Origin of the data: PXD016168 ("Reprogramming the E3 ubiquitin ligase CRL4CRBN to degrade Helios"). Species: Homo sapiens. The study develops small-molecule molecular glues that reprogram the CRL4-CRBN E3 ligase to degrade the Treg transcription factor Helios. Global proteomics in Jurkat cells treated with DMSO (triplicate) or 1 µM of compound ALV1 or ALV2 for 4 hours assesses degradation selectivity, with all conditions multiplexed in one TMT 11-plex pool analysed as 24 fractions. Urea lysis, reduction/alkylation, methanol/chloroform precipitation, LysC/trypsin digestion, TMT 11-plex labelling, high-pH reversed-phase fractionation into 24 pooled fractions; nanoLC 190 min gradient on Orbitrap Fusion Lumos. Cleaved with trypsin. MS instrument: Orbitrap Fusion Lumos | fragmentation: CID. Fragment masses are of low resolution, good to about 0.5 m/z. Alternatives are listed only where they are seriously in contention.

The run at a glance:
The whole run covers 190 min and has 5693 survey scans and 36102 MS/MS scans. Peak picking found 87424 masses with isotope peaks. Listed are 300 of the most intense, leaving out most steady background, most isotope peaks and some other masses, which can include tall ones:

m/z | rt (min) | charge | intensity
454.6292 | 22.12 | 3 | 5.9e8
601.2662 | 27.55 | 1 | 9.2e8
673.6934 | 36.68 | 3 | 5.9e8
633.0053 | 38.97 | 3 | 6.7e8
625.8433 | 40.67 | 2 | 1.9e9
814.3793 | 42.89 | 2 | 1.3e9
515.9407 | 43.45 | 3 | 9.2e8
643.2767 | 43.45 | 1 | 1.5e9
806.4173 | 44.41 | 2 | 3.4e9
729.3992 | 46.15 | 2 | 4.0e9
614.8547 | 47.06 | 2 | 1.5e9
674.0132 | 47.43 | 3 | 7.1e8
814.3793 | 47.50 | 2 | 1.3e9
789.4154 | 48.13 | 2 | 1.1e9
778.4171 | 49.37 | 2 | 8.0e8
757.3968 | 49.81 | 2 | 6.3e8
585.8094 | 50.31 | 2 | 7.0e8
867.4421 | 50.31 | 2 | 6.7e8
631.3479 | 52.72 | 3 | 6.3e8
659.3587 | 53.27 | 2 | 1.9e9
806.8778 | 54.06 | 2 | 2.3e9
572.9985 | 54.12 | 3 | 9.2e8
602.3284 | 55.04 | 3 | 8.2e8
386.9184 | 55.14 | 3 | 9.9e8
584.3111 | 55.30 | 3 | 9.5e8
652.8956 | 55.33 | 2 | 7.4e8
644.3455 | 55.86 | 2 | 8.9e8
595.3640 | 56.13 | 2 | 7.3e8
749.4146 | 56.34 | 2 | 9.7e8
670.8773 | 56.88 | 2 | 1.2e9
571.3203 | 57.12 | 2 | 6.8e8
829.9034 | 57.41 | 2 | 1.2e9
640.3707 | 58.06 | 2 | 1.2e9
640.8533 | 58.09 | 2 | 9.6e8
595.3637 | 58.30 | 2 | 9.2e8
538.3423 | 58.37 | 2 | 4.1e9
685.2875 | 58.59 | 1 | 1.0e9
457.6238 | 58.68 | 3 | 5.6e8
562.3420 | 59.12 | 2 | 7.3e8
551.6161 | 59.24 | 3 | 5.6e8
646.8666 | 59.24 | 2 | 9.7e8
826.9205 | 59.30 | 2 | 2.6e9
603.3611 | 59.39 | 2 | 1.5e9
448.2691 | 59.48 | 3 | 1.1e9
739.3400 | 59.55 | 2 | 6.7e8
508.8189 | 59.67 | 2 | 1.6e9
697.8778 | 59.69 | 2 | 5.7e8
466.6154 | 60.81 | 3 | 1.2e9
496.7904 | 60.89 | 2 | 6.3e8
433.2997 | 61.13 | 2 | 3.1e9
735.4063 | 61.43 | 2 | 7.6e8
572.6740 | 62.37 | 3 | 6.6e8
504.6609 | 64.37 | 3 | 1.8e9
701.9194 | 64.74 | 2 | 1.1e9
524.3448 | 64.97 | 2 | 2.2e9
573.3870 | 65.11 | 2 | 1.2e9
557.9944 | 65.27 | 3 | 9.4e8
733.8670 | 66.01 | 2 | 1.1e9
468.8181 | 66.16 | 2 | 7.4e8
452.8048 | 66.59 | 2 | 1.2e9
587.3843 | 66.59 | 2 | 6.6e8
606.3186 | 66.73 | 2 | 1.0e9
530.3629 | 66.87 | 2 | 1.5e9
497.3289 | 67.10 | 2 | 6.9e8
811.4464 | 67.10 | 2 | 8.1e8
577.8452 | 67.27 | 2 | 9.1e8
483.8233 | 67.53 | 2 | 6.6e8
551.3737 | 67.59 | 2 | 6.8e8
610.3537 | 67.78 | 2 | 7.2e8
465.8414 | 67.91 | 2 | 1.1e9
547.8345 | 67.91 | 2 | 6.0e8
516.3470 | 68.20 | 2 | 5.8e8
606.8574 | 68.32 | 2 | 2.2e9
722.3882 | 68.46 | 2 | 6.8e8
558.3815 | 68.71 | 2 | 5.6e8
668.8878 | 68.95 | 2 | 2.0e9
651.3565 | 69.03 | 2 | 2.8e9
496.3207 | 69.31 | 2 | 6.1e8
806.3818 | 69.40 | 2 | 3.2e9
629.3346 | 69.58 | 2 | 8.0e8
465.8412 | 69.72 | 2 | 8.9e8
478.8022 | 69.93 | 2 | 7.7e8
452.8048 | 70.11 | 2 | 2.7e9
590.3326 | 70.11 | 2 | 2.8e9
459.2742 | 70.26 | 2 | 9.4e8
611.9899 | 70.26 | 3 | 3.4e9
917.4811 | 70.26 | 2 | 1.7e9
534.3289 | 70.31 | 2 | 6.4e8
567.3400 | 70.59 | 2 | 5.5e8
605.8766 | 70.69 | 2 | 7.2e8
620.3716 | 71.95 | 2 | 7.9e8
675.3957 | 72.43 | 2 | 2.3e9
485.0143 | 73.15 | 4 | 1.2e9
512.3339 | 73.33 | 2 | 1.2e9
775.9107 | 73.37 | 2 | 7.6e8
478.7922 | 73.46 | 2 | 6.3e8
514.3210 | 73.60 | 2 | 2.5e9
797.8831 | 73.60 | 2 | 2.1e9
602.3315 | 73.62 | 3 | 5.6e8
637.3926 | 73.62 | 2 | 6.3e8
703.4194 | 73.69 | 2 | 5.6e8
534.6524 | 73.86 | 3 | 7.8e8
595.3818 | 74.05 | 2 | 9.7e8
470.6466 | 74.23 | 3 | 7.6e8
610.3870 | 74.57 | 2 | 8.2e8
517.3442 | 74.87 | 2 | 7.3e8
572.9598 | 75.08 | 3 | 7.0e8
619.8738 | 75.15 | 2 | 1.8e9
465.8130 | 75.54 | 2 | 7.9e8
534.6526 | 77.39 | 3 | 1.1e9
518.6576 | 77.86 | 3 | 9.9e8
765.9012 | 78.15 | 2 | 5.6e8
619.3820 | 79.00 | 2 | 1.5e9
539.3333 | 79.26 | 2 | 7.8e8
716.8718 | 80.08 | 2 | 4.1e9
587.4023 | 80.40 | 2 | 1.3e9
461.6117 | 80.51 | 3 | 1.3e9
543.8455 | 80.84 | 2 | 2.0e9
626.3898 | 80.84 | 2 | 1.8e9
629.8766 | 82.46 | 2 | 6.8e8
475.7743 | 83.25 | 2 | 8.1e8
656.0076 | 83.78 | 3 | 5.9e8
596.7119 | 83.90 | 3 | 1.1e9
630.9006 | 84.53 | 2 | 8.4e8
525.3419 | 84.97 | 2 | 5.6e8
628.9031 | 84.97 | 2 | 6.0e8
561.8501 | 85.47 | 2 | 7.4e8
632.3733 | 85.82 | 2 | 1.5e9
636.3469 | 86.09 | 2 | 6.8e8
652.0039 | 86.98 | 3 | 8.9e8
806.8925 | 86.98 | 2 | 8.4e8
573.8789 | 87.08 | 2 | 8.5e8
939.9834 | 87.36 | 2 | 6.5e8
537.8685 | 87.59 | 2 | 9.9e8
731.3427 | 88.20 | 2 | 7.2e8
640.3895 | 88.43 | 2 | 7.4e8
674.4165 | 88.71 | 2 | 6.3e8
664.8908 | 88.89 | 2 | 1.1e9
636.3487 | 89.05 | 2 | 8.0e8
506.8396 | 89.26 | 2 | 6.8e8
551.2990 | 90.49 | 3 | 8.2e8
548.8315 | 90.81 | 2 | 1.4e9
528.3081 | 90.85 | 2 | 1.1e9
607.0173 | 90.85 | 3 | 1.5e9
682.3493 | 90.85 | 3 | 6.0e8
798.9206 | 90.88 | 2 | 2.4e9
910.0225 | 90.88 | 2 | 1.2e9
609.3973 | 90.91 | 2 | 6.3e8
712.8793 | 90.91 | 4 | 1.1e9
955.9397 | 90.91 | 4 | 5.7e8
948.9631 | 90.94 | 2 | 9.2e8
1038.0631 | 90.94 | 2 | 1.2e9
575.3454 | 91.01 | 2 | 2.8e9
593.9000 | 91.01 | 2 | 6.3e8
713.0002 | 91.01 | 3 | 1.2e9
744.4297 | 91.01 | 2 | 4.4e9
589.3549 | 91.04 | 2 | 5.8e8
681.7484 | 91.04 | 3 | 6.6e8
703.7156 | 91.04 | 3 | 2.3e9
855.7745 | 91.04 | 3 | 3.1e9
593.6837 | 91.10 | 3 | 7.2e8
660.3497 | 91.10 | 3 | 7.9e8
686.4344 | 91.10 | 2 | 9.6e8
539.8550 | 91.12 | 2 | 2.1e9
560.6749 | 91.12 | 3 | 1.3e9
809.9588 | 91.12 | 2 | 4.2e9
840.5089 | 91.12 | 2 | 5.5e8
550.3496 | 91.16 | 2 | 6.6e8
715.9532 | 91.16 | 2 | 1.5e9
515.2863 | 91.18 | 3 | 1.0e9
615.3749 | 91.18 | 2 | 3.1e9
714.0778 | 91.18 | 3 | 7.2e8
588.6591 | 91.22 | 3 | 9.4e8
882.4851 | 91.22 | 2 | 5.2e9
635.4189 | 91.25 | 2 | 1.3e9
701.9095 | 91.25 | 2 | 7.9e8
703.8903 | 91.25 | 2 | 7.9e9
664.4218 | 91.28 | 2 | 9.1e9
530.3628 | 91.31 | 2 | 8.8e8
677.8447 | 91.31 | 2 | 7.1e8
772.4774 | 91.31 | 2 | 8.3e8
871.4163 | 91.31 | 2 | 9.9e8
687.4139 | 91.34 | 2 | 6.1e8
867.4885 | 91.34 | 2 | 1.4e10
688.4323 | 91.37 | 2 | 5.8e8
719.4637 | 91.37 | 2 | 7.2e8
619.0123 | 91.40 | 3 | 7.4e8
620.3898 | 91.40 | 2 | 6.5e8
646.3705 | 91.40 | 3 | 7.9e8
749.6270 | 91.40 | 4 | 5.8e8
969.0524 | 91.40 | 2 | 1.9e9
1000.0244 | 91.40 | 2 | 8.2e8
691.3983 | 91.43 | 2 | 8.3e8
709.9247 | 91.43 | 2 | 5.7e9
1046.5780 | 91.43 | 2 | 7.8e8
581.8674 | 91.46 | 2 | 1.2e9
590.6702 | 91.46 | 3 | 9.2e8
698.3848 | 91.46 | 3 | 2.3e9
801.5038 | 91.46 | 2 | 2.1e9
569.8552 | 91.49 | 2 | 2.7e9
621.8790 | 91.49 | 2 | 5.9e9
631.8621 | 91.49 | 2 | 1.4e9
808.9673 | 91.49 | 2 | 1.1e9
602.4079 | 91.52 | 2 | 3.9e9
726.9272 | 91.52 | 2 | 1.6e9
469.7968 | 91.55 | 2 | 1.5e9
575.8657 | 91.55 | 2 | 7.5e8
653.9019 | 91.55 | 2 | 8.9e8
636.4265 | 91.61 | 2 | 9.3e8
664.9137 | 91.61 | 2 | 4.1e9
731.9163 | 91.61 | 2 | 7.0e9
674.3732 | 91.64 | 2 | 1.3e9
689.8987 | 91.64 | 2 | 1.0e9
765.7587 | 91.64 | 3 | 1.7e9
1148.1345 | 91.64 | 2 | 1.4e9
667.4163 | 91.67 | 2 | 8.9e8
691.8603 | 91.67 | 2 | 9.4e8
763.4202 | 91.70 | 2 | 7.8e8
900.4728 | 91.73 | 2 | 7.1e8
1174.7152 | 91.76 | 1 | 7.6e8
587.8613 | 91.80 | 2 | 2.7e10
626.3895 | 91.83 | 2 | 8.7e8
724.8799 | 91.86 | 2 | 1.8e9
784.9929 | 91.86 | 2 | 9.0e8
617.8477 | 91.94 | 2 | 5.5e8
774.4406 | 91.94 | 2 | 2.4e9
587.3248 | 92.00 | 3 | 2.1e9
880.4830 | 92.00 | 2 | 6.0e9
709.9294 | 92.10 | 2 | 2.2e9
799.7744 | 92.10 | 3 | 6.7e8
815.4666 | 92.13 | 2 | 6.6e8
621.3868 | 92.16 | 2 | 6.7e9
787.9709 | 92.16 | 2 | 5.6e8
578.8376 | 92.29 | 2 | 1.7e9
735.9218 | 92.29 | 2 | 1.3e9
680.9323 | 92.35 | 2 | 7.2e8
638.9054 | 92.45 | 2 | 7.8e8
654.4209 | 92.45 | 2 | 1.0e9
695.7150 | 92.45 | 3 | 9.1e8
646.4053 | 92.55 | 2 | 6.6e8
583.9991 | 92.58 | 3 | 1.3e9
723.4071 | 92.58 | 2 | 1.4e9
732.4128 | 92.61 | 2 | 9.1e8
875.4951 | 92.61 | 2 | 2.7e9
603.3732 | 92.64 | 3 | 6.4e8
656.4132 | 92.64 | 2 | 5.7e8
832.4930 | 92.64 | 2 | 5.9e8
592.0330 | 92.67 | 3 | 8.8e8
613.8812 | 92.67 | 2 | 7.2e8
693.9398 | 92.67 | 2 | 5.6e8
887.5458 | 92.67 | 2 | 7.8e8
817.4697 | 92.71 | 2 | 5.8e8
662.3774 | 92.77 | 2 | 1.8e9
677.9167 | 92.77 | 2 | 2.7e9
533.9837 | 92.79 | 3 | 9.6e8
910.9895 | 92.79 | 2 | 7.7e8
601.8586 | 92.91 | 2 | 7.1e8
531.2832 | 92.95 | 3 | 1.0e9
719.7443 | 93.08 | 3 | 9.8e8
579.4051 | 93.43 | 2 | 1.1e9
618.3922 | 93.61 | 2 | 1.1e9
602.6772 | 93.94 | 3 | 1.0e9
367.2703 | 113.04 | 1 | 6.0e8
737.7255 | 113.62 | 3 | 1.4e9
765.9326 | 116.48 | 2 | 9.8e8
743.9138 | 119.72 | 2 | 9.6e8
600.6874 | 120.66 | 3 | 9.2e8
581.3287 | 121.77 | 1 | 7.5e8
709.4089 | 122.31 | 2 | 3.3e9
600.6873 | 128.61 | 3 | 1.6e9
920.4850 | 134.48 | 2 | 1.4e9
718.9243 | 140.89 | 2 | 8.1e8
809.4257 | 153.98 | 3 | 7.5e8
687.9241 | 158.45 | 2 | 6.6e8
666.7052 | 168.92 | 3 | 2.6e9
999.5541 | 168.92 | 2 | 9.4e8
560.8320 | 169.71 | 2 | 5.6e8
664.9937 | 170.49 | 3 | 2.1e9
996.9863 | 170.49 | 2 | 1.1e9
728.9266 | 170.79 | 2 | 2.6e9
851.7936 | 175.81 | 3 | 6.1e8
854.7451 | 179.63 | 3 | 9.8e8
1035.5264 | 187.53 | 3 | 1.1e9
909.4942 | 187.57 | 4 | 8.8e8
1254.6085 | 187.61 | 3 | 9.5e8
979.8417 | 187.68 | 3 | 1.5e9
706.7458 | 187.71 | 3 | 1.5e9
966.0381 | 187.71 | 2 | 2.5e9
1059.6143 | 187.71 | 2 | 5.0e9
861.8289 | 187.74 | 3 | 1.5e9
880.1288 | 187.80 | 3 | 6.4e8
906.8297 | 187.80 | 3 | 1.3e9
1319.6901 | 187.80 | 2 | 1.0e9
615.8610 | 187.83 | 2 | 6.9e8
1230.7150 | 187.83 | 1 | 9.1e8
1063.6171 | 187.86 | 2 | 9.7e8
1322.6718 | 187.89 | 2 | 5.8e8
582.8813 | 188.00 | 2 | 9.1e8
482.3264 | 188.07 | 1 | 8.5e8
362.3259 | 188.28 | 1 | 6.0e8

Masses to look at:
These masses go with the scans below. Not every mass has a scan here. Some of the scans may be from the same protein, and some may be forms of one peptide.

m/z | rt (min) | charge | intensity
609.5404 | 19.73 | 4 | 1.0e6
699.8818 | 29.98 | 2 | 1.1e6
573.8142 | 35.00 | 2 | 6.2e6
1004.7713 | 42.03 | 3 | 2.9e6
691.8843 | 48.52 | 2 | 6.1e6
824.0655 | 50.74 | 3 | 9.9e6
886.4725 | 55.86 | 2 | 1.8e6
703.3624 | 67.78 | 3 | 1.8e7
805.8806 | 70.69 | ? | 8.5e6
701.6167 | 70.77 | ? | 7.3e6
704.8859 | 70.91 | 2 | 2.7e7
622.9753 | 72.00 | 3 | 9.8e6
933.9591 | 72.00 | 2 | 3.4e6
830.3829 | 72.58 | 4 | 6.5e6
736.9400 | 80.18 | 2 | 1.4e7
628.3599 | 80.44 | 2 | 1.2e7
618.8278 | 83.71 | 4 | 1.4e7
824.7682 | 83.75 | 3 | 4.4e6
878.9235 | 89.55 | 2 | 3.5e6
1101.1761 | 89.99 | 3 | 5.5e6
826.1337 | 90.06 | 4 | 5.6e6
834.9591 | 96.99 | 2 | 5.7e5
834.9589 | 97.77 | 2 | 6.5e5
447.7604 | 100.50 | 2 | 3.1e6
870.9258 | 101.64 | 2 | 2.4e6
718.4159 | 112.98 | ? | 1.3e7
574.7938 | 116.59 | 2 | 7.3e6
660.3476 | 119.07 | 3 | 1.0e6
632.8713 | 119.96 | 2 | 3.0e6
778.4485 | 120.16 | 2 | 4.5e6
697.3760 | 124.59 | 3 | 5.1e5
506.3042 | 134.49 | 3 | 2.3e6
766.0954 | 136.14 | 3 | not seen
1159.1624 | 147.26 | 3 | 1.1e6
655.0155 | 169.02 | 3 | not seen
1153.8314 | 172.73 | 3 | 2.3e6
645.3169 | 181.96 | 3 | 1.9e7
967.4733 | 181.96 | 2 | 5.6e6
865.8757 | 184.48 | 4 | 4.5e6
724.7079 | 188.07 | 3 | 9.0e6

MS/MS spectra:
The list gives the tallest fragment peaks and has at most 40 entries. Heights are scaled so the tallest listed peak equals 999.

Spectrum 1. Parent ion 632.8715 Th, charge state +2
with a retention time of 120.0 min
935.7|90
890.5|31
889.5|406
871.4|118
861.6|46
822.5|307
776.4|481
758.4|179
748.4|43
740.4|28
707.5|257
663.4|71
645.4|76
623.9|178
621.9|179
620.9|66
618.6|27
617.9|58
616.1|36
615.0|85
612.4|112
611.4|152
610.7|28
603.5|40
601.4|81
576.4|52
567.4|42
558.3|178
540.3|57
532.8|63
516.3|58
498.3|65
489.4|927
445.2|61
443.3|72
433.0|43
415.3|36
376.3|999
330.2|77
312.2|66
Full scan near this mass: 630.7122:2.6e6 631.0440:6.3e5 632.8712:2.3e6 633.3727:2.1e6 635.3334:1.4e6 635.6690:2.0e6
Sequence: ISELDAFLK[TMT6plex] (near certain, 99%)
Annotation:
376.3	y1+
489.4	y2+
776.4	b7+
889.5	b8+
822.5	y5+
707.5	y4+
758.4	b7-H2O+
623.9	precursor-H2O++
558.3	b5+
611.4	b6-H2O+
871.4	b8-H2O+
935.7	y6+
601.4	a6+
330.2	b3+
443.3	b4+
312.2	b3-H2O+
540.3	b5-H2O+
576.4	y8++
861.6	a8+
748.4	a7+
415.3	a4+
890.5	b8+ 13C

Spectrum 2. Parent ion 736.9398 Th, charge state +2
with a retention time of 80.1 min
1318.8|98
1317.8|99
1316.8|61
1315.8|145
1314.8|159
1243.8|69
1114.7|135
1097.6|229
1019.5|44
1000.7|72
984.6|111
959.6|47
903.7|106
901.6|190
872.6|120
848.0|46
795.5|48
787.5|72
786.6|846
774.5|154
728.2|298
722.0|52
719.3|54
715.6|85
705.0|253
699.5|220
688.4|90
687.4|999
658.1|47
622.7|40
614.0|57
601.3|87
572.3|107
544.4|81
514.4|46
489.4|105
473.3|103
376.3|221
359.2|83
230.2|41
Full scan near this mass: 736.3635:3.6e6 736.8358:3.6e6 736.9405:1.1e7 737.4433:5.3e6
Sequence: [TMT6plex]-ENVDSPLLK[TMT6plex] (near certain, 99%)
Annotation:
687.4	b4+
786.6	y5+
728.2	precursor-H2O++
1097.6	b8+
376.3	y1+
699.5	y4+
901.6	y6+
774.5	b5+
1114.7	y8+
984.6	b7+
572.3	b3+
489.4	y2+
473.3	b2+
688.4	b4+ 13C
359.2	b1+
544.4	a3+
787.5	y5+ 13C
1000.7	y7+

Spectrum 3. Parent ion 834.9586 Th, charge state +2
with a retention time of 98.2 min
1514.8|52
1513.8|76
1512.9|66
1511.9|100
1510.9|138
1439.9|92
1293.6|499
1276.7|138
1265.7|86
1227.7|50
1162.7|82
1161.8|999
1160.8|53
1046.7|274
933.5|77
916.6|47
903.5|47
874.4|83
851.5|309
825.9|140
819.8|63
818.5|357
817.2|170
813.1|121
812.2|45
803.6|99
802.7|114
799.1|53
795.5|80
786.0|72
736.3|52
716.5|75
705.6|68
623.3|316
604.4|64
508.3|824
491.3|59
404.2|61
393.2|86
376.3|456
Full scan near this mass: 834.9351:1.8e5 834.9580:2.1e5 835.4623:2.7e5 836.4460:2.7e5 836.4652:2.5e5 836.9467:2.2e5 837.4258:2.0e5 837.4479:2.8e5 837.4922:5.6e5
Sequence: [TMT6plex]-YN[Deamidated]DIDLTIDK[TMT6plex] (near certain, 99%)
Annotation:
1161.8	y8+
508.3	b2+
1293.6	b9+
376.3	y1+
818.5	y5+
623.3	b3+
851.5	b5+
1046.7	y7+
825.9	precursor-H2O++
1276.7	y9+
1265.7	a9+
393.2	b1+
1162.7	y8+ 13C
933.5	y6+
705.6	y4+
604.4	y3+
736.3	b4+
916.6	y6-NH3+

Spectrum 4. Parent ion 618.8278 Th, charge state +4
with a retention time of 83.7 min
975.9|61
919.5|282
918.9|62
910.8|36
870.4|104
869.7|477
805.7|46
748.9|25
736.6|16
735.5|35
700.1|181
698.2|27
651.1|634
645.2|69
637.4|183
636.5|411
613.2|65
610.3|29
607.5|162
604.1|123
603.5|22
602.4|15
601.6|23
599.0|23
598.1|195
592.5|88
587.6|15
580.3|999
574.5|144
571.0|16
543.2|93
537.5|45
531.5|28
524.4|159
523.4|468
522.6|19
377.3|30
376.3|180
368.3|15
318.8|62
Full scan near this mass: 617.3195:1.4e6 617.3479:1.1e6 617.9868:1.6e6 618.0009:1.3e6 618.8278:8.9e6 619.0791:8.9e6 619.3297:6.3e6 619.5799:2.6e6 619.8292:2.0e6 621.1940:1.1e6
Sequence: [TMT6plex]-HC[Carbamidomethyl]LTHIC[Carbamidomethyl]QDTNQVLFK[TMT6plex] (very likely, 90%)
Annotation:
580.3	b12+++
651.1	b14+++
869.7	b12++
523.4	y2+
636.5	y3+
637.4	y3+ 13C
700.1	b15+++
376.3	y1+
524.4	y2+ 13C
918.9	b13++
318.8	y3++
805.7	b11++
735.5	y4+
377.3	y1+ 13C
698.2	b9++
736.6	y4+ 13C

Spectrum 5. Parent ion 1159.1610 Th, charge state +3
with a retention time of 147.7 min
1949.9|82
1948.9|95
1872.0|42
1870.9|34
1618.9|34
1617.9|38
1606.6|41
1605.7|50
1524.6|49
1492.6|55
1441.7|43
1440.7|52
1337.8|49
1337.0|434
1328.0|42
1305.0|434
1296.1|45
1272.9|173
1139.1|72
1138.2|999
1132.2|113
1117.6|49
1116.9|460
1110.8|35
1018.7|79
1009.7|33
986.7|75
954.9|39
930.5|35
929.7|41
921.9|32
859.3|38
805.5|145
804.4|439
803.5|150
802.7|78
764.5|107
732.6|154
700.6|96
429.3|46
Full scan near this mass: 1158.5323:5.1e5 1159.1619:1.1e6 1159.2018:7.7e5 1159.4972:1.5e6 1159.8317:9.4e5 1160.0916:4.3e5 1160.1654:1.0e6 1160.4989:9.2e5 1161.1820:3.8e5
Sequence: [TMT6plex]-AQPYDPNFYDETYDYGGFTM[Dioxidation]MFDDRR (long shot, 20%); [TMT6plex]-AQPYDPNFYDETYDYGGFTMM[Dioxidation]FDDRR (long shot, 20%)
Annotation for the first candidate:
804.4	b5+
1337.0	y21++
805.5	b5+ 13C
764.5	y12++
1948.9	b14+
1949.9	b14+ 13C
1018.7	y16++
1440.7	b10+
1441.7	b10+ 13C
859.3	y20+++
1009.7	y16-H2O++

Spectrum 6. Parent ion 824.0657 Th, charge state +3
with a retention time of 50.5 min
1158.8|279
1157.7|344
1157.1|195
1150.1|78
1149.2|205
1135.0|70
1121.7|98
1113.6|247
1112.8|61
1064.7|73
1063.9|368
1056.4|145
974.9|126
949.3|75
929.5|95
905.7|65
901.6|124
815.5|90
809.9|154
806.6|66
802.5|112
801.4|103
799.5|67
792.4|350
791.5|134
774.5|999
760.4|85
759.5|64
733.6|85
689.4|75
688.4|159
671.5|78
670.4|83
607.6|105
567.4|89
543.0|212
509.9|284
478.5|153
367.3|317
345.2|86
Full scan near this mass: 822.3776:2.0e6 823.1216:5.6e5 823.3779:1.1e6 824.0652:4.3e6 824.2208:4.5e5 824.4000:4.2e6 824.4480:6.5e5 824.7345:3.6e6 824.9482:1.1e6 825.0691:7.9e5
Sequence: [TMT6plex]-DTQNLQAQEEEREFYNAR (near certain, 99%)
Annotation:
1063.9	y17++
543.0	y8++
688.4	b4+
478.5	y7++
1056.4	b15++
974.9	b14++
607.6	y9++
801.4	b5+
929.5	b6+
345.2	b1+
670.4	y5+
949.3	y15++
689.4	b4+ 13C
799.5	y6+

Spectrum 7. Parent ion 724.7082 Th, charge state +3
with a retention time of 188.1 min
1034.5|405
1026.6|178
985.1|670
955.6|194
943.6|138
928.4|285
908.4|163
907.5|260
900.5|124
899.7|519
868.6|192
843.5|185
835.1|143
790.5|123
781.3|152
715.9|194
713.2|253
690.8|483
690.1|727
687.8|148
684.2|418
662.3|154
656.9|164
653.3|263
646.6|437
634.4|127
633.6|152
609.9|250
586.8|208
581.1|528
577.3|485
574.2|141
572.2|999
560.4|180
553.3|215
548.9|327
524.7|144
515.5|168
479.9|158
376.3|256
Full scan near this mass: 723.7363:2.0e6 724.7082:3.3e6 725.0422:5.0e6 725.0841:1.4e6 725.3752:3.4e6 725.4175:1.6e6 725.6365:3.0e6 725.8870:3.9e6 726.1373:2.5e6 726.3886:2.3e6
Sequence: [TMT6plex]-NDIFAIGSLMDDYLGLVS (toss-up, 60%)
Annotation:
572.2	b3+
581.1	b9++
899.7	b14++
646.6	b10++
1034.5	b17++
928.4	b15++
943.6	b7-NH3+
790.5	b5+

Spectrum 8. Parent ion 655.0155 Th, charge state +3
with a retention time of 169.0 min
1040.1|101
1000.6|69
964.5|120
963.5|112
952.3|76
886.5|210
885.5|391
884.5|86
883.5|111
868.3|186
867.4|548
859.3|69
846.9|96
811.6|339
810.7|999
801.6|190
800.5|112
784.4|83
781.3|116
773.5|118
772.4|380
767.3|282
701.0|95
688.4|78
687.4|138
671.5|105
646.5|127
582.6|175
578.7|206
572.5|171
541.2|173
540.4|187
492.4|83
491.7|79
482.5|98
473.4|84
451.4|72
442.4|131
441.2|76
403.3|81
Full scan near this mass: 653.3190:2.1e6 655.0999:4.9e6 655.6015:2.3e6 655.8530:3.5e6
Sequence: [TMT6plex]-DQVLDTVYLFHMPR (near certain, 99%)
Annotation:
540.4	y4+
582.6	y9++ or b8++
572.5	b3+
687.4	y5+
800.5	y6+ or b5+
963.5	y7+
883.5	b6-H2O+
482.5	y7++
473.4	b2+
403.3	y3+
688.4	y5+ 13C
451.4	b6++
1000.6	b7+

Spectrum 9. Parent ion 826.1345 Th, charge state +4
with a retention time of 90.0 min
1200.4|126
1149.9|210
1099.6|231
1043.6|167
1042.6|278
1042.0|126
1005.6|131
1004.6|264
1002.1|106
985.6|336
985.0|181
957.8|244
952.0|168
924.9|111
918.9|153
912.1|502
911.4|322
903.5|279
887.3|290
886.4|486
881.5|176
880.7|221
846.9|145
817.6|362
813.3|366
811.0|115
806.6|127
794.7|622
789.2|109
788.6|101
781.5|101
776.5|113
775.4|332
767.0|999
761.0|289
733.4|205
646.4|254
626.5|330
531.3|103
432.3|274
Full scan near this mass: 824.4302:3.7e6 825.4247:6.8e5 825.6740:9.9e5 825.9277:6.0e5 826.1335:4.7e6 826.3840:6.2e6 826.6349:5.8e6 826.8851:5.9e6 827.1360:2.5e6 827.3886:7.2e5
Sequence: [TMT6plex]-APLDPELHQESDMEFNNTTQEDVQER (near certain, 99%)
Annotation:
817.6	y20+++
775.4	y6+
626.5	b4+
911.4	b14++
903.5	y7+
432.3	y3+
1004.6	y8+
646.4	y5+
1149.9	b18++
985.0	b15++
846.9	b13++
1005.6	y8+ 13C
1042.0	b16++
1200.4	b19++
776.5	y6+ 13C
531.3	y4+
781.5	b12++

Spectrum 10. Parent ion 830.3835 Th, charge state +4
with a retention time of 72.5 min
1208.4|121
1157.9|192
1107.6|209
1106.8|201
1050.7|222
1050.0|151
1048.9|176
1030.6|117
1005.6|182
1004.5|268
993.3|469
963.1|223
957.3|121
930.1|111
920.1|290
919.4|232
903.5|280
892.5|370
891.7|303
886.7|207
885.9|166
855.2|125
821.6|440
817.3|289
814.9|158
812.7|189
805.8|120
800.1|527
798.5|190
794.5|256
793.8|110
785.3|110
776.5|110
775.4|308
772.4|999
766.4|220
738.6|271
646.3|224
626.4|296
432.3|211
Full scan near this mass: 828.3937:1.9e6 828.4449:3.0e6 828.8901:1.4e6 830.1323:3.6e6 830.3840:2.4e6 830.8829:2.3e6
Sequence: [TMT6plex]-APLDPELHQESDM[Oxidation]EFNNTTQEDVQER isolated at M+1 (very likely, 90%)
Annotation:
993.3	b15++
775.4	y6+
626.4	b4+
903.5	y7+
1004.5	y8+
919.4	b14++
646.3	y5+
432.3	y3+
1157.9	b18++
1005.6	y8+ 13C
855.2	b13++
1208.4	b19++
805.8	y13++
785.3	y19+++
776.5	y6+ 13C

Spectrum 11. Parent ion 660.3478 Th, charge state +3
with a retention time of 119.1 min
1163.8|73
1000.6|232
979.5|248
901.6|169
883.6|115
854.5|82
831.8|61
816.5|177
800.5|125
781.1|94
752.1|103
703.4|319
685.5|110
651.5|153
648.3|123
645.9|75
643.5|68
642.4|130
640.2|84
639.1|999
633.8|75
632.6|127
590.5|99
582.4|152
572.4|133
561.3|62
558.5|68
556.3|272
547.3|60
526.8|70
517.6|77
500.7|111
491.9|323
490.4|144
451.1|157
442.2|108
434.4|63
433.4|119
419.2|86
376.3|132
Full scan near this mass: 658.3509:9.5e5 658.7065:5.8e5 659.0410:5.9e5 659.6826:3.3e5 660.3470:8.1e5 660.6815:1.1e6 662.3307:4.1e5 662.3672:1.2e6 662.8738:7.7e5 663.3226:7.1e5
Against scan 8, this peptide measures about 16.00 Da heavier. Recurring here: that scan's b3+ and b7+. Moved by the same mass, divided by the ion's charge: that scan's y3+ to 419.2, y4+ to 556.3, y5+ to 703.4, y7+ to 979.5, y7++ to 490.4.
Sequence: [TMT6plex]-DQVLDTVYLFHM[Oxidation]PR (near certain, 99%)
Annotation:
639.1	b9++
491.9	b7-H2O++
703.4	y5+
556.3	y4+
979.5	y7+
1000.6	b7+
816.5	y6+
901.6	b6+
582.4	b8++
490.4	y7++
572.4	b3+
800.5	b5+
883.6	b6-H2O+
500.7	b7++
685.5	b4+
590.5	y9++
781.1	b11++
419.2	y3+
854.5	b12++
1163.8	b8+

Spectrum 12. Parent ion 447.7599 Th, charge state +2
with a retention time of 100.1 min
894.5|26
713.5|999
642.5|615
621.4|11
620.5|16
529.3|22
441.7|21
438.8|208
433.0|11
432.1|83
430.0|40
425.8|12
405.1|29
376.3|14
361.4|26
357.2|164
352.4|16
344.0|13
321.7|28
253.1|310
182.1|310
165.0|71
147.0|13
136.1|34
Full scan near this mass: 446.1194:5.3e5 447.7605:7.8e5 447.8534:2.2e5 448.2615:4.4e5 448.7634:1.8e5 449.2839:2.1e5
Sequence: no confident match

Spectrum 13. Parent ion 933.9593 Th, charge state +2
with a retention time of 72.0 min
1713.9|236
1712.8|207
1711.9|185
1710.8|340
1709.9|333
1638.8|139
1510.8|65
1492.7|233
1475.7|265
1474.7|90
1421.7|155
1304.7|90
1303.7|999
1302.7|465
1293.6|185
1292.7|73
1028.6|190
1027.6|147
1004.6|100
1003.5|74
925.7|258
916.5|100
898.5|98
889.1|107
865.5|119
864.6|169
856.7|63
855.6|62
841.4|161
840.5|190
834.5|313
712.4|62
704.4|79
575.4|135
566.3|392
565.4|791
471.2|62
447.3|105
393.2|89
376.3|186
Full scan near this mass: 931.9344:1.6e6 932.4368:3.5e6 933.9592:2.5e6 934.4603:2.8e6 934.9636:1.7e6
Sequence: [TMT6plex]-YGDFQYC[Carbamidomethyl]EQAK[TMT6plex] (near certain, 99%)
Annotation:
565.4	b3+
1302.7	y8+
566.3	b3+ 13C
840.5	b5+
376.3	y1+
864.6	y5+
1027.6	y6+
575.4	y3+
865.5	y5+ 13C
447.3	y2+
1474.7	y10+ or b10-NH3+
393.2	b1+
704.4	y4+
1003.5	b6+
1292.7	b8+
712.4	b4+

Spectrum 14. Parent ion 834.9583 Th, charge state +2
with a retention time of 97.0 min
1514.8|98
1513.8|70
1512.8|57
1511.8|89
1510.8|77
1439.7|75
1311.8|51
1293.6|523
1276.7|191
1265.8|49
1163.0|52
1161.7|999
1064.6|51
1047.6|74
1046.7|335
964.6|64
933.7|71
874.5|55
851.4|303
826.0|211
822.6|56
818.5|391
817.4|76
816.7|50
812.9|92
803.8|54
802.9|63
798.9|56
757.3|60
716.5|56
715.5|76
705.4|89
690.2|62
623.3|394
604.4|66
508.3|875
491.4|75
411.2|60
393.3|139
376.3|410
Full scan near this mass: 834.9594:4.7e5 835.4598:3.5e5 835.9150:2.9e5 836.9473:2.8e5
Same precursor as scan 3. Recurring here: scan 3's y1+, y3+, y4+, y5+, y6+, y7+, y8+ and y9+.
Sequence: [TMT6plex]-YN[Deamidated]DIDLTIDK[TMT6plex] (near certain, 99%)
Annotation:
1161.7	y8+
508.3	b2+
1293.6	b9+
376.3	y1+
623.3	b3+
818.5	y5+
1046.7	y7+
851.4	b5+
826.0	precursor-H2O++
1276.7	y9+
393.3	b1+
705.4	y4+
933.7	y6+
604.4	y3+
964.6	b6+
1265.8	a9+

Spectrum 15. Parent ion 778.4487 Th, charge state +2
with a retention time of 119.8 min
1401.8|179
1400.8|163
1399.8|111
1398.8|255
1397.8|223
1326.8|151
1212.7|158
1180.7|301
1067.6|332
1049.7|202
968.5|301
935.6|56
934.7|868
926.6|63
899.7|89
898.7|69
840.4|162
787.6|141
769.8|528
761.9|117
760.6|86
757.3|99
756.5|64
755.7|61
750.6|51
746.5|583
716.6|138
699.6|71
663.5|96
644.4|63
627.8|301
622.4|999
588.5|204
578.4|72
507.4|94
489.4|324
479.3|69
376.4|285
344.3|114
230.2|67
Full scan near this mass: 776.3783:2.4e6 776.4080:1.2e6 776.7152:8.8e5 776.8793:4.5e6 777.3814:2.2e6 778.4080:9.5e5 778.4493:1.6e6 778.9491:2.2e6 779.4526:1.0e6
Sequence: [TMT6plex]-NYDFAQVLK[TMT6plex] (near certain, 99%)
Annotation:
622.4	b3+
934.7	y6+
769.8	precursor-H2O++
1067.6	b7+
489.4	y2+
1180.7	b8+
968.5	b6+
376.4	y1+
588.5	y3+
1049.7	y7+
840.4	b5+
1212.7	y8+
787.6	y5+
716.6	y4+
344.3	b1+
507.4	b2+
699.6	y4-NH3+
479.3	a2+
935.6	y6+ 13C

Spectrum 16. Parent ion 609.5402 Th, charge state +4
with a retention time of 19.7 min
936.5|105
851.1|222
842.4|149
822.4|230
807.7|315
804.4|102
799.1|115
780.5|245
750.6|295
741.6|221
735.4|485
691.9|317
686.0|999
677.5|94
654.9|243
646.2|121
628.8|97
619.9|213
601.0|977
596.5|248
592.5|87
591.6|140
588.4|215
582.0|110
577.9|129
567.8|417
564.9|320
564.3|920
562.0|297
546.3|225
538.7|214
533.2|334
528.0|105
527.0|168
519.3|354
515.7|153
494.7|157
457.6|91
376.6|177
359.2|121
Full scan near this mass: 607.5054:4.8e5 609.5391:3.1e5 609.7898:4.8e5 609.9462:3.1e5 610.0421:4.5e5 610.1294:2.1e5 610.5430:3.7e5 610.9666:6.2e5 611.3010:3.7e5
Sequence: [TMT6plex]-SSDSESNENEPHLPHGVSQR (near certain, 99%)
Annotation:
686.0	y12++
564.3	y10++
735.4	b5+
567.8	y15+++
519.3	b3+
807.7	y14++
750.6	y13++
780.5	y7+
654.9	b10++
822.4	b6+
546.3	y5+
851.1	y15++
588.4	b4-H2O+
936.5	b7+
804.4	b6-H2O+
628.8	y11++

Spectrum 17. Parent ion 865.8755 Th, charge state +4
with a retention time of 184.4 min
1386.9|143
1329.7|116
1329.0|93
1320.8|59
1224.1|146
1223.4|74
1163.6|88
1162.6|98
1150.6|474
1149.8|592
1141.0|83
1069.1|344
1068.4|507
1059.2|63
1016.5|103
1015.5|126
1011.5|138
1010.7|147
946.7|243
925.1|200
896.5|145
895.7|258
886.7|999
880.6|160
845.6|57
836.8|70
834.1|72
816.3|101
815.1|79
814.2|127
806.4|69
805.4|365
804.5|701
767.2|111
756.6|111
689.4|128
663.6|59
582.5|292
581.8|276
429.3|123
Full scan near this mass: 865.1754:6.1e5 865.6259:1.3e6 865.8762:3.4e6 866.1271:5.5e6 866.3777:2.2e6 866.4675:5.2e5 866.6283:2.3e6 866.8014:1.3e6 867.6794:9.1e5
Sequence: [TMT6plex]-AQPYDPNFYDETYDYGGFTM[Oxidation]MFDDRR isolated at M+1 (toss-up, 45%); [TMT6plex]-AQPYDPNFYDETYDYGGFTMM[Oxidation]FDDRR isolated at M+1 (toss-up, 45%)
Annotation for the first candidate:
804.5	b5+
1149.8	y18++
1068.4	y17++
805.4	b5+ 13C
581.8	b8++
895.7	y14++
1010.7	y16++
689.4	b4+
814.2	y13++
1015.5	b7+
429.3	b2+
756.6	y12++
1016.5	b7+ 13C
1162.6	b8+
1329.0	y21++
1163.6	b8+ 13C
1223.4	y19++
1059.2	y17-H2O++
663.6	b9++

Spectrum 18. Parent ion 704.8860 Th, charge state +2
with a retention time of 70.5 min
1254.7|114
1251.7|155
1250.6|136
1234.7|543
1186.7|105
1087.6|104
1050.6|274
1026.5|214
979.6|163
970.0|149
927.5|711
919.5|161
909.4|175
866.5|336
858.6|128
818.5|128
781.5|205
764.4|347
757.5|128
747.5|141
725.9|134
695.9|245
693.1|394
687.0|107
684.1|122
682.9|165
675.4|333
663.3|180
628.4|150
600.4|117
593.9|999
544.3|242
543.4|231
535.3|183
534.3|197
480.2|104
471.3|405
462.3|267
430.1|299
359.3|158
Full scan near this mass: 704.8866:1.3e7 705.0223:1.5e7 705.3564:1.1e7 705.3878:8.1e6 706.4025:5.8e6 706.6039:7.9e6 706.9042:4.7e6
Sequence: [TMT6plex]-EAIGFATTVDR (near certain, 99%)
Annotation:
1234.7	b10+
866.5	y8+
1050.6	y10+
695.9	precursor-H2O++
543.4	b3+
979.6	y9+
919.5	b7+
359.3	b1+
747.5	b5+
818.5	b6+
600.4	b4+

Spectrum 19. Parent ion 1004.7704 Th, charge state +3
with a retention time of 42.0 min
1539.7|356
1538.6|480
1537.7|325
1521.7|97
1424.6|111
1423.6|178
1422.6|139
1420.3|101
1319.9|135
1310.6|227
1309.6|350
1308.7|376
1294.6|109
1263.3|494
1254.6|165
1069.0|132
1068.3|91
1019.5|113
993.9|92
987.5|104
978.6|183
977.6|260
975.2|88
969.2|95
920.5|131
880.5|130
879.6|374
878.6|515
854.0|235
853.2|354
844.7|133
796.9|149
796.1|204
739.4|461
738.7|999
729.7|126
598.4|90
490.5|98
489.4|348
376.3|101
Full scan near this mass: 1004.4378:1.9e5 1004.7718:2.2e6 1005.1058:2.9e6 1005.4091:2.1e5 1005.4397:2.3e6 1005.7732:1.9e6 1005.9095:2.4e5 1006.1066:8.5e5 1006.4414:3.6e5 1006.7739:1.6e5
Sequence: [TMT6plex]-EC[Carbamidomethyl]GTNEC[Carbamidomethyl]LDNN[Deamidated]GGC[Carbamidomethyl]SHVC[Carbamidomethyl]NDLK[TMT6plex] (likely, 75%); [TMT6plex]-EC[Carbamidomethyl]GTNEC[Carbamidomethyl]LDNNGGC[Carbamidomethyl]SHVC[Carbamidomethyl]N[Deamidated]DLK[TMT6plex] (long shot, 5%)
Annotation for the first candidate:
738.7	y11++
878.6	y5+
1308.7	b9+
879.6	y5+ 13C
853.2	y13++
1309.6	b9+ 13C
489.4	y2+
1537.7	b11+
977.6	y6+
796.1	y12++
978.6	y6+ 13C
1422.6	b10+
920.5	b6+
376.3	y1+
490.5	y2+ 13C
1068.3	b17++

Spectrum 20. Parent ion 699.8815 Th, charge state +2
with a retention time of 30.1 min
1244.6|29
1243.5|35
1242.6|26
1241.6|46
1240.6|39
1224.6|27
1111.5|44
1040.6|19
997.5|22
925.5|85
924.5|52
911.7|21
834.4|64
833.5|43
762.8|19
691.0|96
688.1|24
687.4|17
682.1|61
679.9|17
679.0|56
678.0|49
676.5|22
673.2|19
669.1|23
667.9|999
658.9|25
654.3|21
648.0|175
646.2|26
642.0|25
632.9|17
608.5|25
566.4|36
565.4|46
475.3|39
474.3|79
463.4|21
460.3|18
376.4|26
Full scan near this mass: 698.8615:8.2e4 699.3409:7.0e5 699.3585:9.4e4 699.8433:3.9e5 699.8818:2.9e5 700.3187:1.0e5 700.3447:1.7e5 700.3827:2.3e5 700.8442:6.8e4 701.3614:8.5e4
Sequence: [TMT6plex]-TEM[Oxidation]LSESK[TMT6plex] (very likely, 90%)
Annotation:
691.0	precursor-H2O++
376.4	y1+
463.4	y2+
460.3	b2+

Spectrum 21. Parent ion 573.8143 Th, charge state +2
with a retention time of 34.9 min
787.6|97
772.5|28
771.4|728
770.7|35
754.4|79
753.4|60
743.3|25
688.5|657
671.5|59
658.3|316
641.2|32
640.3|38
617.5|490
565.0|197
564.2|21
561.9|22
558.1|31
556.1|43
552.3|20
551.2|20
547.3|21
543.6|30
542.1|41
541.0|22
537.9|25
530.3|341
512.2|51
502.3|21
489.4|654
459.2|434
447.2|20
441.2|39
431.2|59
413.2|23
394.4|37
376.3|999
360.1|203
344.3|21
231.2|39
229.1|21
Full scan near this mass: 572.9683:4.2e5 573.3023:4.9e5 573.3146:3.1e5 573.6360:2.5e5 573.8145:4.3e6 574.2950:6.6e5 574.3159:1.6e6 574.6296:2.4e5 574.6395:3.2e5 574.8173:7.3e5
Sequence: DDEVAQLK[TMT6plex] (near certain, 99%)
Annotation:
376.3	y1+
771.4	b7+
688.5	y4+
489.4	y2+
617.5	y3+
459.2	b4+
530.3	b5+
658.3	b6+
360.1	b3+
565.0	precursor-H2O++
787.6	y5+
754.4	b7-NH3+
753.4	b7-H2O+
431.2	a4+
671.5	y4-NH3+
512.2	b5-H2O+
441.2	b4-H2O+
231.2	b2+
640.3	b6-H2O+
394.4	y5++
772.5	b7+ 13C
502.3	a5+

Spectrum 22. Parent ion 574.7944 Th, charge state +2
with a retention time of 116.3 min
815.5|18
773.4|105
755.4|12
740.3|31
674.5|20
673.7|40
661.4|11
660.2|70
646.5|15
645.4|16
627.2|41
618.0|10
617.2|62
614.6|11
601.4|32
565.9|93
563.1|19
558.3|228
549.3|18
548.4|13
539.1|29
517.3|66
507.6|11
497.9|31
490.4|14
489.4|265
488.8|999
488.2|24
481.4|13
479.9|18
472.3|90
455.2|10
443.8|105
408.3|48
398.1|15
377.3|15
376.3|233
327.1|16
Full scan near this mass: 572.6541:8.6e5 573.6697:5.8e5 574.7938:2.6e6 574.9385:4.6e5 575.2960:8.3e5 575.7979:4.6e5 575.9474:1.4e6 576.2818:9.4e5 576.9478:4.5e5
Sequence: unknown

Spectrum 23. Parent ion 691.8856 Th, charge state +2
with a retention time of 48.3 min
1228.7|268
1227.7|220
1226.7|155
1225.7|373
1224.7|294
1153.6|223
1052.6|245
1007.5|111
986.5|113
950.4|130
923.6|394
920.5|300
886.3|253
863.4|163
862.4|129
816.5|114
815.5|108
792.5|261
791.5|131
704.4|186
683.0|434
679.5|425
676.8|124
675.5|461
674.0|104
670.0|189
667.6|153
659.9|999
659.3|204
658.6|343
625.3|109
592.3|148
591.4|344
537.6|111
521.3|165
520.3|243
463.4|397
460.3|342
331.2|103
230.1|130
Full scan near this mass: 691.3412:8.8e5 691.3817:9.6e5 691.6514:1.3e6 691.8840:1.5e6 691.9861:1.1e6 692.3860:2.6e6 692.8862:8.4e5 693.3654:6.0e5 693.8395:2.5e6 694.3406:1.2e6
Sequence: [TMT6plex]-TEMLSESK[TMT6plex] (near certain, 99%)
Annotation:
683.0	precursor-H2O++
679.5	y4+
463.4	y2+
923.6	y6+
591.4	b3+
460.3	b2+
920.5	b6+
792.5	y5+
1052.6	y7+
704.4	b4+
791.5	b5+
1007.5	b7+
331.2	b1+

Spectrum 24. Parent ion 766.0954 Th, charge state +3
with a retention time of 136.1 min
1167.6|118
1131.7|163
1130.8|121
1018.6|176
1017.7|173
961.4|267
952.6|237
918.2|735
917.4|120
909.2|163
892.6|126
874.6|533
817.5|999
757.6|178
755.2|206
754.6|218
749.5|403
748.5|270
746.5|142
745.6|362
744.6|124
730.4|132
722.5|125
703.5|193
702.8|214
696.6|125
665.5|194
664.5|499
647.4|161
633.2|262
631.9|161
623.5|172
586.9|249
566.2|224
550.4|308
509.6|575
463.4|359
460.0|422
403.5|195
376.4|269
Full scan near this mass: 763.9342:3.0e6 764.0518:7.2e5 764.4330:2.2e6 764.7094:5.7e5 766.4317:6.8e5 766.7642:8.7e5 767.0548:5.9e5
Sequence: [TMT6plex]-HLPDILVINC[Carbamidomethyl]EVNSSK[TMT6plex] (near certain, 99%)
Annotation:
509.6	b7++
664.5	y4+
460.0	b6++
463.4	y2+
550.4	y3+
376.4	y1+
961.4	b15++
566.2	b8++
702.8	b10++
403.5	b5++
665.5	y4+ 13C
1017.7	b7+
909.2	y14++
647.4	y4-NH3+
892.6	y6+
1130.8	b8+
917.4	b14++

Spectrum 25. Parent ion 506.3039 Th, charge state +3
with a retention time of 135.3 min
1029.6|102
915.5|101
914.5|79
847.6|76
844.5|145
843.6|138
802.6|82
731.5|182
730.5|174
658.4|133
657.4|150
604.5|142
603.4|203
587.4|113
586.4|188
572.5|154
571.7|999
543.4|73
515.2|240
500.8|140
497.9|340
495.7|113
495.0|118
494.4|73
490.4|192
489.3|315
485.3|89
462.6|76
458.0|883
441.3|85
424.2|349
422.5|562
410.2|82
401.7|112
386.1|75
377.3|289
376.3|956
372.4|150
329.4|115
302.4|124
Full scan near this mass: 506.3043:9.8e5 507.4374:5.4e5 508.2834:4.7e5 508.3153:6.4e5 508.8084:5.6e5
Sequence: [TMT6plex]-LEEELANLK[TMT6plex] (near certain, 99%)
Annotation:
571.7	b8++
376.3	y1+
458.0	b6++
422.5	b5++
489.3	y2+
377.3	y1+ 13C
603.4	y3+
586.4	y3-NH3+
730.5	b4+
657.4	y4-NH3+
843.6	b5+
302.4	y3++
914.5	b6+
386.1	y5-NH3++

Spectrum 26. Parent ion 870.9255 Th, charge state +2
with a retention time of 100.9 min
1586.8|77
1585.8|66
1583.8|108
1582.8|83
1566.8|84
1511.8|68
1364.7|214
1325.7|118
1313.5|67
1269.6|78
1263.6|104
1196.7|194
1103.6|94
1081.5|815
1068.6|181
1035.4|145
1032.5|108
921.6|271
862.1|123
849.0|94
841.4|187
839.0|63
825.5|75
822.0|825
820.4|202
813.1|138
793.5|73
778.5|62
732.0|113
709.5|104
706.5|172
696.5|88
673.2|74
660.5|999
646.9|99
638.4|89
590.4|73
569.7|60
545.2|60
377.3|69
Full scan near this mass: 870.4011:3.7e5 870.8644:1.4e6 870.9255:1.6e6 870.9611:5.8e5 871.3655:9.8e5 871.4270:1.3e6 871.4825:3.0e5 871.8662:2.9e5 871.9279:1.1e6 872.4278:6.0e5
Sequence: [TMT6plex]-FTC[Carbamidomethyl]AC[Carbamidomethyl]PDGMLLAR (near certain, 99%)
Annotation:
660.5	y6+
1081.5	b7+
1364.7	y12+
841.4	a5+
862.1	precursor-H2O++
1032.5	y9+
709.5	b4+
1263.6	y11+
1103.6	y10+
638.4	b3+
1566.8	b12+
1269.6	b9+
377.3	b1+

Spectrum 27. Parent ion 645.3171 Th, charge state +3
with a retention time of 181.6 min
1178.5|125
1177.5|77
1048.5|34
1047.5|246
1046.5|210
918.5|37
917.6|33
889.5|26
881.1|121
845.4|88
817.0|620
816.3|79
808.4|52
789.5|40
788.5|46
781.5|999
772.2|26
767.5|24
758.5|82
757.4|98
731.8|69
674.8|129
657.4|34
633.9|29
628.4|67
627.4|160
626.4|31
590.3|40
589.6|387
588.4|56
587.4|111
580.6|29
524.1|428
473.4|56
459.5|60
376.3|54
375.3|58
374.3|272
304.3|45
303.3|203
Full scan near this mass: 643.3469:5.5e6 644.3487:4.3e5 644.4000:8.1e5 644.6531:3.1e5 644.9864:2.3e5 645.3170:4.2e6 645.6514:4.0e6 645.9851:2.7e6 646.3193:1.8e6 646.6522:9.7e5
Sequence: [TMT6plex]-YTYMEEMLGNVAGAR (near certain, 99%)
Annotation:
524.1	b6++
589.6	b7++
374.3	y4+
1046.5	b6+
303.3	y3+
627.4	y7-NH3+
674.8	b9++
587.4	y6+
757.4	y8+
1177.5	b7+
628.4	y7-NH3+ 13C
375.3	y4+ 13C
588.4	y6+ 13C
473.4	y5+
788.5	b4+
657.4	b3+
917.6	b5+
889.5	a5+

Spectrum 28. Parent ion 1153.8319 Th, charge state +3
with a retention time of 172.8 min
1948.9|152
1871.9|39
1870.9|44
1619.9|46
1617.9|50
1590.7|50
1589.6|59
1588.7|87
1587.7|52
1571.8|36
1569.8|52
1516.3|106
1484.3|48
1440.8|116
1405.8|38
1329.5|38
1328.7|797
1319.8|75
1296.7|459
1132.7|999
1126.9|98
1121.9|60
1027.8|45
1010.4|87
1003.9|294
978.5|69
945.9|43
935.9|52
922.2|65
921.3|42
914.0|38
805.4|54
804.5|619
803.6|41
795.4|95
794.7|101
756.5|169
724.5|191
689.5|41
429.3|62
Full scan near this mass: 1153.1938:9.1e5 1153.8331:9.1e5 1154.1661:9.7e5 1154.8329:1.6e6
Sequence: [TMT6plex]-AQPYDPNFYDETYDYGGFTM[Oxidation]MFDDRR (long shot, 30%); [TMT6plex]-AQPYDPNFYDETYDYGGFTMM[Oxidation]FDDRR (long shot, 30%)
Annotation for the first candidate:
1328.7	y21++
804.5	b5+
756.5	y12++
1948.9	b14+
1440.8	b10+
1516.3	y24++
1010.4	y16++
1319.8	y21-H2O++
429.3	b2+
805.4	b5+ 13C
1569.8	b11+
945.9	y15++
689.5	b4+

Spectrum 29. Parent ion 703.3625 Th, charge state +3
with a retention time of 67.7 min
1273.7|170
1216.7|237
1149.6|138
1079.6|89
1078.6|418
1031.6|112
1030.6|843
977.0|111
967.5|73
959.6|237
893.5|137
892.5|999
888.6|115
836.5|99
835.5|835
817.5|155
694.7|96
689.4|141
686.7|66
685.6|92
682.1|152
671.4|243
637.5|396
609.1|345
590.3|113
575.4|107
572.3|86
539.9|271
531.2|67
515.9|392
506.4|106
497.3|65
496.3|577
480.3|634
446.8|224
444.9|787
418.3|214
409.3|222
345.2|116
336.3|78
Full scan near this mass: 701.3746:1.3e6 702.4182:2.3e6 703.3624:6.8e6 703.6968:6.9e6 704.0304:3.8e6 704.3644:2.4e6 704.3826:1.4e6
Sequence: [TMT6plex]-TDGSVQAAAWGPELPSHR (near certain, 99%)
Annotation:
892.5	y8+
1030.6	b9+
835.5	y7+
444.9	b7++
480.3	b8++
496.3	y4+
1078.6	y9+
637.5	b11++
515.9	b9++
609.1	b10++
539.9	y9++
671.4	b5-H2O+
1216.7	b10+
959.6	b8+
446.8	y8++
409.3	b6++ or y7-H2O++
418.3	a2+ or y7++
1273.7	b11+
817.5	b6+
689.4	b5+
1149.6	y10+
893.5	y8+ 13C
345.2	b5++
888.6	b7+
590.3	b4+
1031.6	b9+ 13C
575.4	y10++
836.5	y7+ 13C
1079.6	y9+ 13C
572.3	b4-H2O+
967.5	b17++
497.3	y4+ 13C

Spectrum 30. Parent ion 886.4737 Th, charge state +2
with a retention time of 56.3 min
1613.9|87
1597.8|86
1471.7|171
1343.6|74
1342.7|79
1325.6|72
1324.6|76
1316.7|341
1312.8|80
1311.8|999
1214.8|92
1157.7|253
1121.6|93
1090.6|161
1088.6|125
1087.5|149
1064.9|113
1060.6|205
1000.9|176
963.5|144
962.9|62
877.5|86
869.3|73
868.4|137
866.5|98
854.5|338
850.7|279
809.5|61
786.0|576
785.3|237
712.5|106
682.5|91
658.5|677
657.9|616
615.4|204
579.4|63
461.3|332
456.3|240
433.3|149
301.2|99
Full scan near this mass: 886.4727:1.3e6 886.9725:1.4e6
Sequence: [TMT6plex]-AC[Carbamidomethyl]PGPPPPSPEPLAR (near certain, 99%)
Annotation:
1311.8	y13+
1316.7	b11+
461.3	b2+
1157.7	y11+
456.3	y4+
1060.6	y10+
615.4	b4+
1471.7	y14+
1090.6	b9+
433.3	a2+
963.5	y9+
712.5	b5+
301.2	b1+
866.5	y8+
1214.8	y12+
682.5	y6+
877.5	precursor-H2O++
1597.8	b14+
1312.8	y13+ 13C
579.4	y11++
809.5	b6+

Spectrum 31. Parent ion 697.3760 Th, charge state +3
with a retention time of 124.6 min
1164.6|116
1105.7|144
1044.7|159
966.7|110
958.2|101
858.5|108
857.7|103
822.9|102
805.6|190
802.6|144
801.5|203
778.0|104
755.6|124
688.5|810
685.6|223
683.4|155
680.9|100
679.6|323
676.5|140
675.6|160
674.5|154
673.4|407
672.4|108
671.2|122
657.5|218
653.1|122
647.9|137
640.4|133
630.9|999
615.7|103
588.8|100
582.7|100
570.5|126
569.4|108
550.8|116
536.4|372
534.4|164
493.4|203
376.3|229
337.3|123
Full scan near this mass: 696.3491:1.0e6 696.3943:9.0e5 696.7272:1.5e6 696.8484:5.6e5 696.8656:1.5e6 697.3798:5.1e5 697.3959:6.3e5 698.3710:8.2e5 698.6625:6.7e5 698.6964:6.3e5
Sequence: [TMT6plex]-FISDIANDALQHC[Carbamidomethyl]K[TMT6plex] (near certain, 99%)
Annotation:
673.4	y3+
536.4	y2+
376.3	y1+
493.4	y6++
801.5	y4+
805.6	b5+
534.4	y12+++
674.5	y3+ 13C
1105.7	b8+
337.3	y3++
550.8	y7++
778.0	b12++
857.7	y13++ or b13++
588.8	b9++

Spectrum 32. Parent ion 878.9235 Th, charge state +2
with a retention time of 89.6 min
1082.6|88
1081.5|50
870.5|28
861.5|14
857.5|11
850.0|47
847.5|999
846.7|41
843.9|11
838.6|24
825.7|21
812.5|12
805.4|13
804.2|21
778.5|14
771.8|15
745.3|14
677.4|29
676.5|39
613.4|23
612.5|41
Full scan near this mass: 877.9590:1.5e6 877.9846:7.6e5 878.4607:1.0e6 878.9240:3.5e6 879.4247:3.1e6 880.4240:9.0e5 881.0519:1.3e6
Sequence: [TMT6plex]-FTC[Carbamidomethyl]AC[Carbamidomethyl]PDGM[Oxidation]LLAR (toss-up, 60%)
Annotation:
1081.5	b7+
676.5	y6+

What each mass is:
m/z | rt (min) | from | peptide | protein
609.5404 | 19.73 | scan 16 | [TMT6plex]-SSDSESNENEPHLPHGVSQR | ELAC2
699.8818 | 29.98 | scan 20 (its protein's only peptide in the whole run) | [TMT6plex]-TEM[Oxidation]LSESK[TMT6plex] | ASDURF (rests on one peptide)
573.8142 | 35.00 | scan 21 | DDEVAQLK[TMT6plex] | LDHB
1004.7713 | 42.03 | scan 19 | [TMT6plex]-EC[Carbamidomethyl]GTNEC[Carbamidomethyl]LDNN[Deamidated]GGC[Carbamidomethyl]SHVC[Carbamidomethyl]NDLK[TMT6plex] (uncertain) | LDLR, if the peptide is right
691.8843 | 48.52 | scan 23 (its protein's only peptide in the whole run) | [TMT6plex]-TEMLSESK[TMT6plex] | ASDURF (rests on one peptide)
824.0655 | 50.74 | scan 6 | [TMT6plex]-DTQNLQAQEEEREFYNAR | SNIP1
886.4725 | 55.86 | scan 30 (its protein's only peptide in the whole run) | [TMT6plex]-AC[Carbamidomethyl]PGPPPPSPEPLAR | BCL2L12 (rests on one peptide)
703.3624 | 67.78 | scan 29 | [TMT6plex]-TDGSVQAAAWGPELPSHR | HJURP
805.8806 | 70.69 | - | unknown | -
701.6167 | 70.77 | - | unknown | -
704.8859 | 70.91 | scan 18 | [TMT6plex]-EAIGFATTVDR | UBR2
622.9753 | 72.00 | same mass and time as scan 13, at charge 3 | [TMT6plex]-YGDFQYC[Carbamidomethyl]EQAK[TMT6plex] | UBR2
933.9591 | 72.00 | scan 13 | [TMT6plex]-YGDFQYC[Carbamidomethyl]EQAK[TMT6plex] | UBR2
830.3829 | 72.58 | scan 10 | [TMT6plex]-APLDPELHQESDM[Oxidation]EFNNTTQEDVQER isolated at M+1 | GOLGB1
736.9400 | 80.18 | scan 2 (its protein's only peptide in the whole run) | [TMT6plex]-ENVDSPLLK[TMT6plex] | GTSE1 (rests on one peptide)
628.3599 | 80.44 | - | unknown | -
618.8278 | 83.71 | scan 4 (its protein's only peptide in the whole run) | [TMT6plex]-HC[Carbamidomethyl]LTHIC[Carbamidomethyl]QDTNQVLFK[TMT6plex] | KANSL2 (rests on one peptide)
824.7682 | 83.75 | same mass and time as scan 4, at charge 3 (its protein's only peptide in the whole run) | [TMT6plex]-HC[Carbamidomethyl]LTHIC[Carbamidomethyl]QDTNQVLFK[TMT6plex] | KANSL2 (rests on one peptide)
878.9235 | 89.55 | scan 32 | [TMT6plex]-FTC[Carbamidomethyl]AC[Carbamidomethyl]PDGM[Oxidation]LLAR (uncertain) | LDLR, if the peptide is right
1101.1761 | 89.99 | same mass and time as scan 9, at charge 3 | [TMT6plex]-APLDPELHQESDMEFNNTTQEDVQER | GOLGB1
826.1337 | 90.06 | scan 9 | [TMT6plex]-APLDPELHQESDMEFNNTTQEDVQER | GOLGB1
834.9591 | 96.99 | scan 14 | [TMT6plex]-YN[Deamidated]DIDLTIDK[TMT6plex] | GCLC
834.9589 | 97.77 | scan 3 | [TMT6plex]-YN[Deamidated]DIDLTIDK[TMT6plex] | GCLC
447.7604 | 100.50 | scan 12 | unknown | -
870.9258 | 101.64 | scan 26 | [TMT6plex]-FTC[Carbamidomethyl]AC[Carbamidomethyl]PDGMLLAR | LDLR
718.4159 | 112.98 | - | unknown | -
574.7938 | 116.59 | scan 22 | unknown | -
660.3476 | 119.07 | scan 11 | [TMT6plex]-DQVLDTVYLFHM[Oxidation]PR | PAN2
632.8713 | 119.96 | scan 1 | ISELDAFLK[TMT6plex] | PSME1
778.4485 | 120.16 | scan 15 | [TMT6plex]-NYDFAQVLK[TMT6plex] | PAN2
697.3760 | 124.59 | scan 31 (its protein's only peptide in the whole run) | [TMT6plex]-FISDIANDALQHC[Carbamidomethyl]K[TMT6plex] | TAF10 (rests on one peptide)
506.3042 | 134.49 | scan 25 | [TMT6plex]-LEEELANLK[TMT6plex] | GOLGB1
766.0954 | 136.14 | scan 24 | [TMT6plex]-HLPDILVINC[Carbamidomethyl]EVNSSK[TMT6plex] | PAN2
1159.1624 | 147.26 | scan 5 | [TMT6plex]-AQPYDPNFYDETYDYGGFTM[Dioxidation]MFDDRR (only a guess) | HNRNPK, if the peptide is right
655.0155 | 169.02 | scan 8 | [TMT6plex]-DQVLDTVYLFHMPR | PAN2
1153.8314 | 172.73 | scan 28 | [TMT6plex]-AQPYDPNFYDETYDYGGFTM[Oxidation]MFDDRR (only a guess) | HNRNPK, if the peptide is right
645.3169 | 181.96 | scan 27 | [TMT6plex]-YTYMEEMLGNVAGAR | CRNKL1
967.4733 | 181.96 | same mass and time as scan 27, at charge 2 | [TMT6plex]-YTYMEEMLGNVAGAR | CRNKL1
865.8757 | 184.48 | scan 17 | [TMT6plex]-AQPYDPNFYDETYDYGGFTM[Oxidation]MFDDRR isolated at M+1 (site uncertain) | HNRNPK
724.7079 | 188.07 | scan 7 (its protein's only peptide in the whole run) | [TMT6plex]-NDIFAIGSLMDDYLGLVS (uncertain) | POLR2G, if the peptide is right (rests on one peptide)

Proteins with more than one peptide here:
- Scans 8, 11, 15 and 24: 3 peptides of PAN2-PAN3 deadenylation complex catalytic subunit PAN2 (PAN2, Q504Q3). These scans cover residues 698-706, 736-751 and 1098-1111 of its 1202 residues.
- Scans 9, 10 and 25: 2 peptides of Golgin subfamily B member 1 (GOLGB1, Q14789). These scans cover residues 28-53 and 1012-1020 of its 3259 residues.
- Scans 13 and 18: 2 peptides of E3 ubiquitin-protein ligase UBR2 (UBR2, Q8IWV8). These scans cover residues 256-266 and 274-284 of its 1755 residues.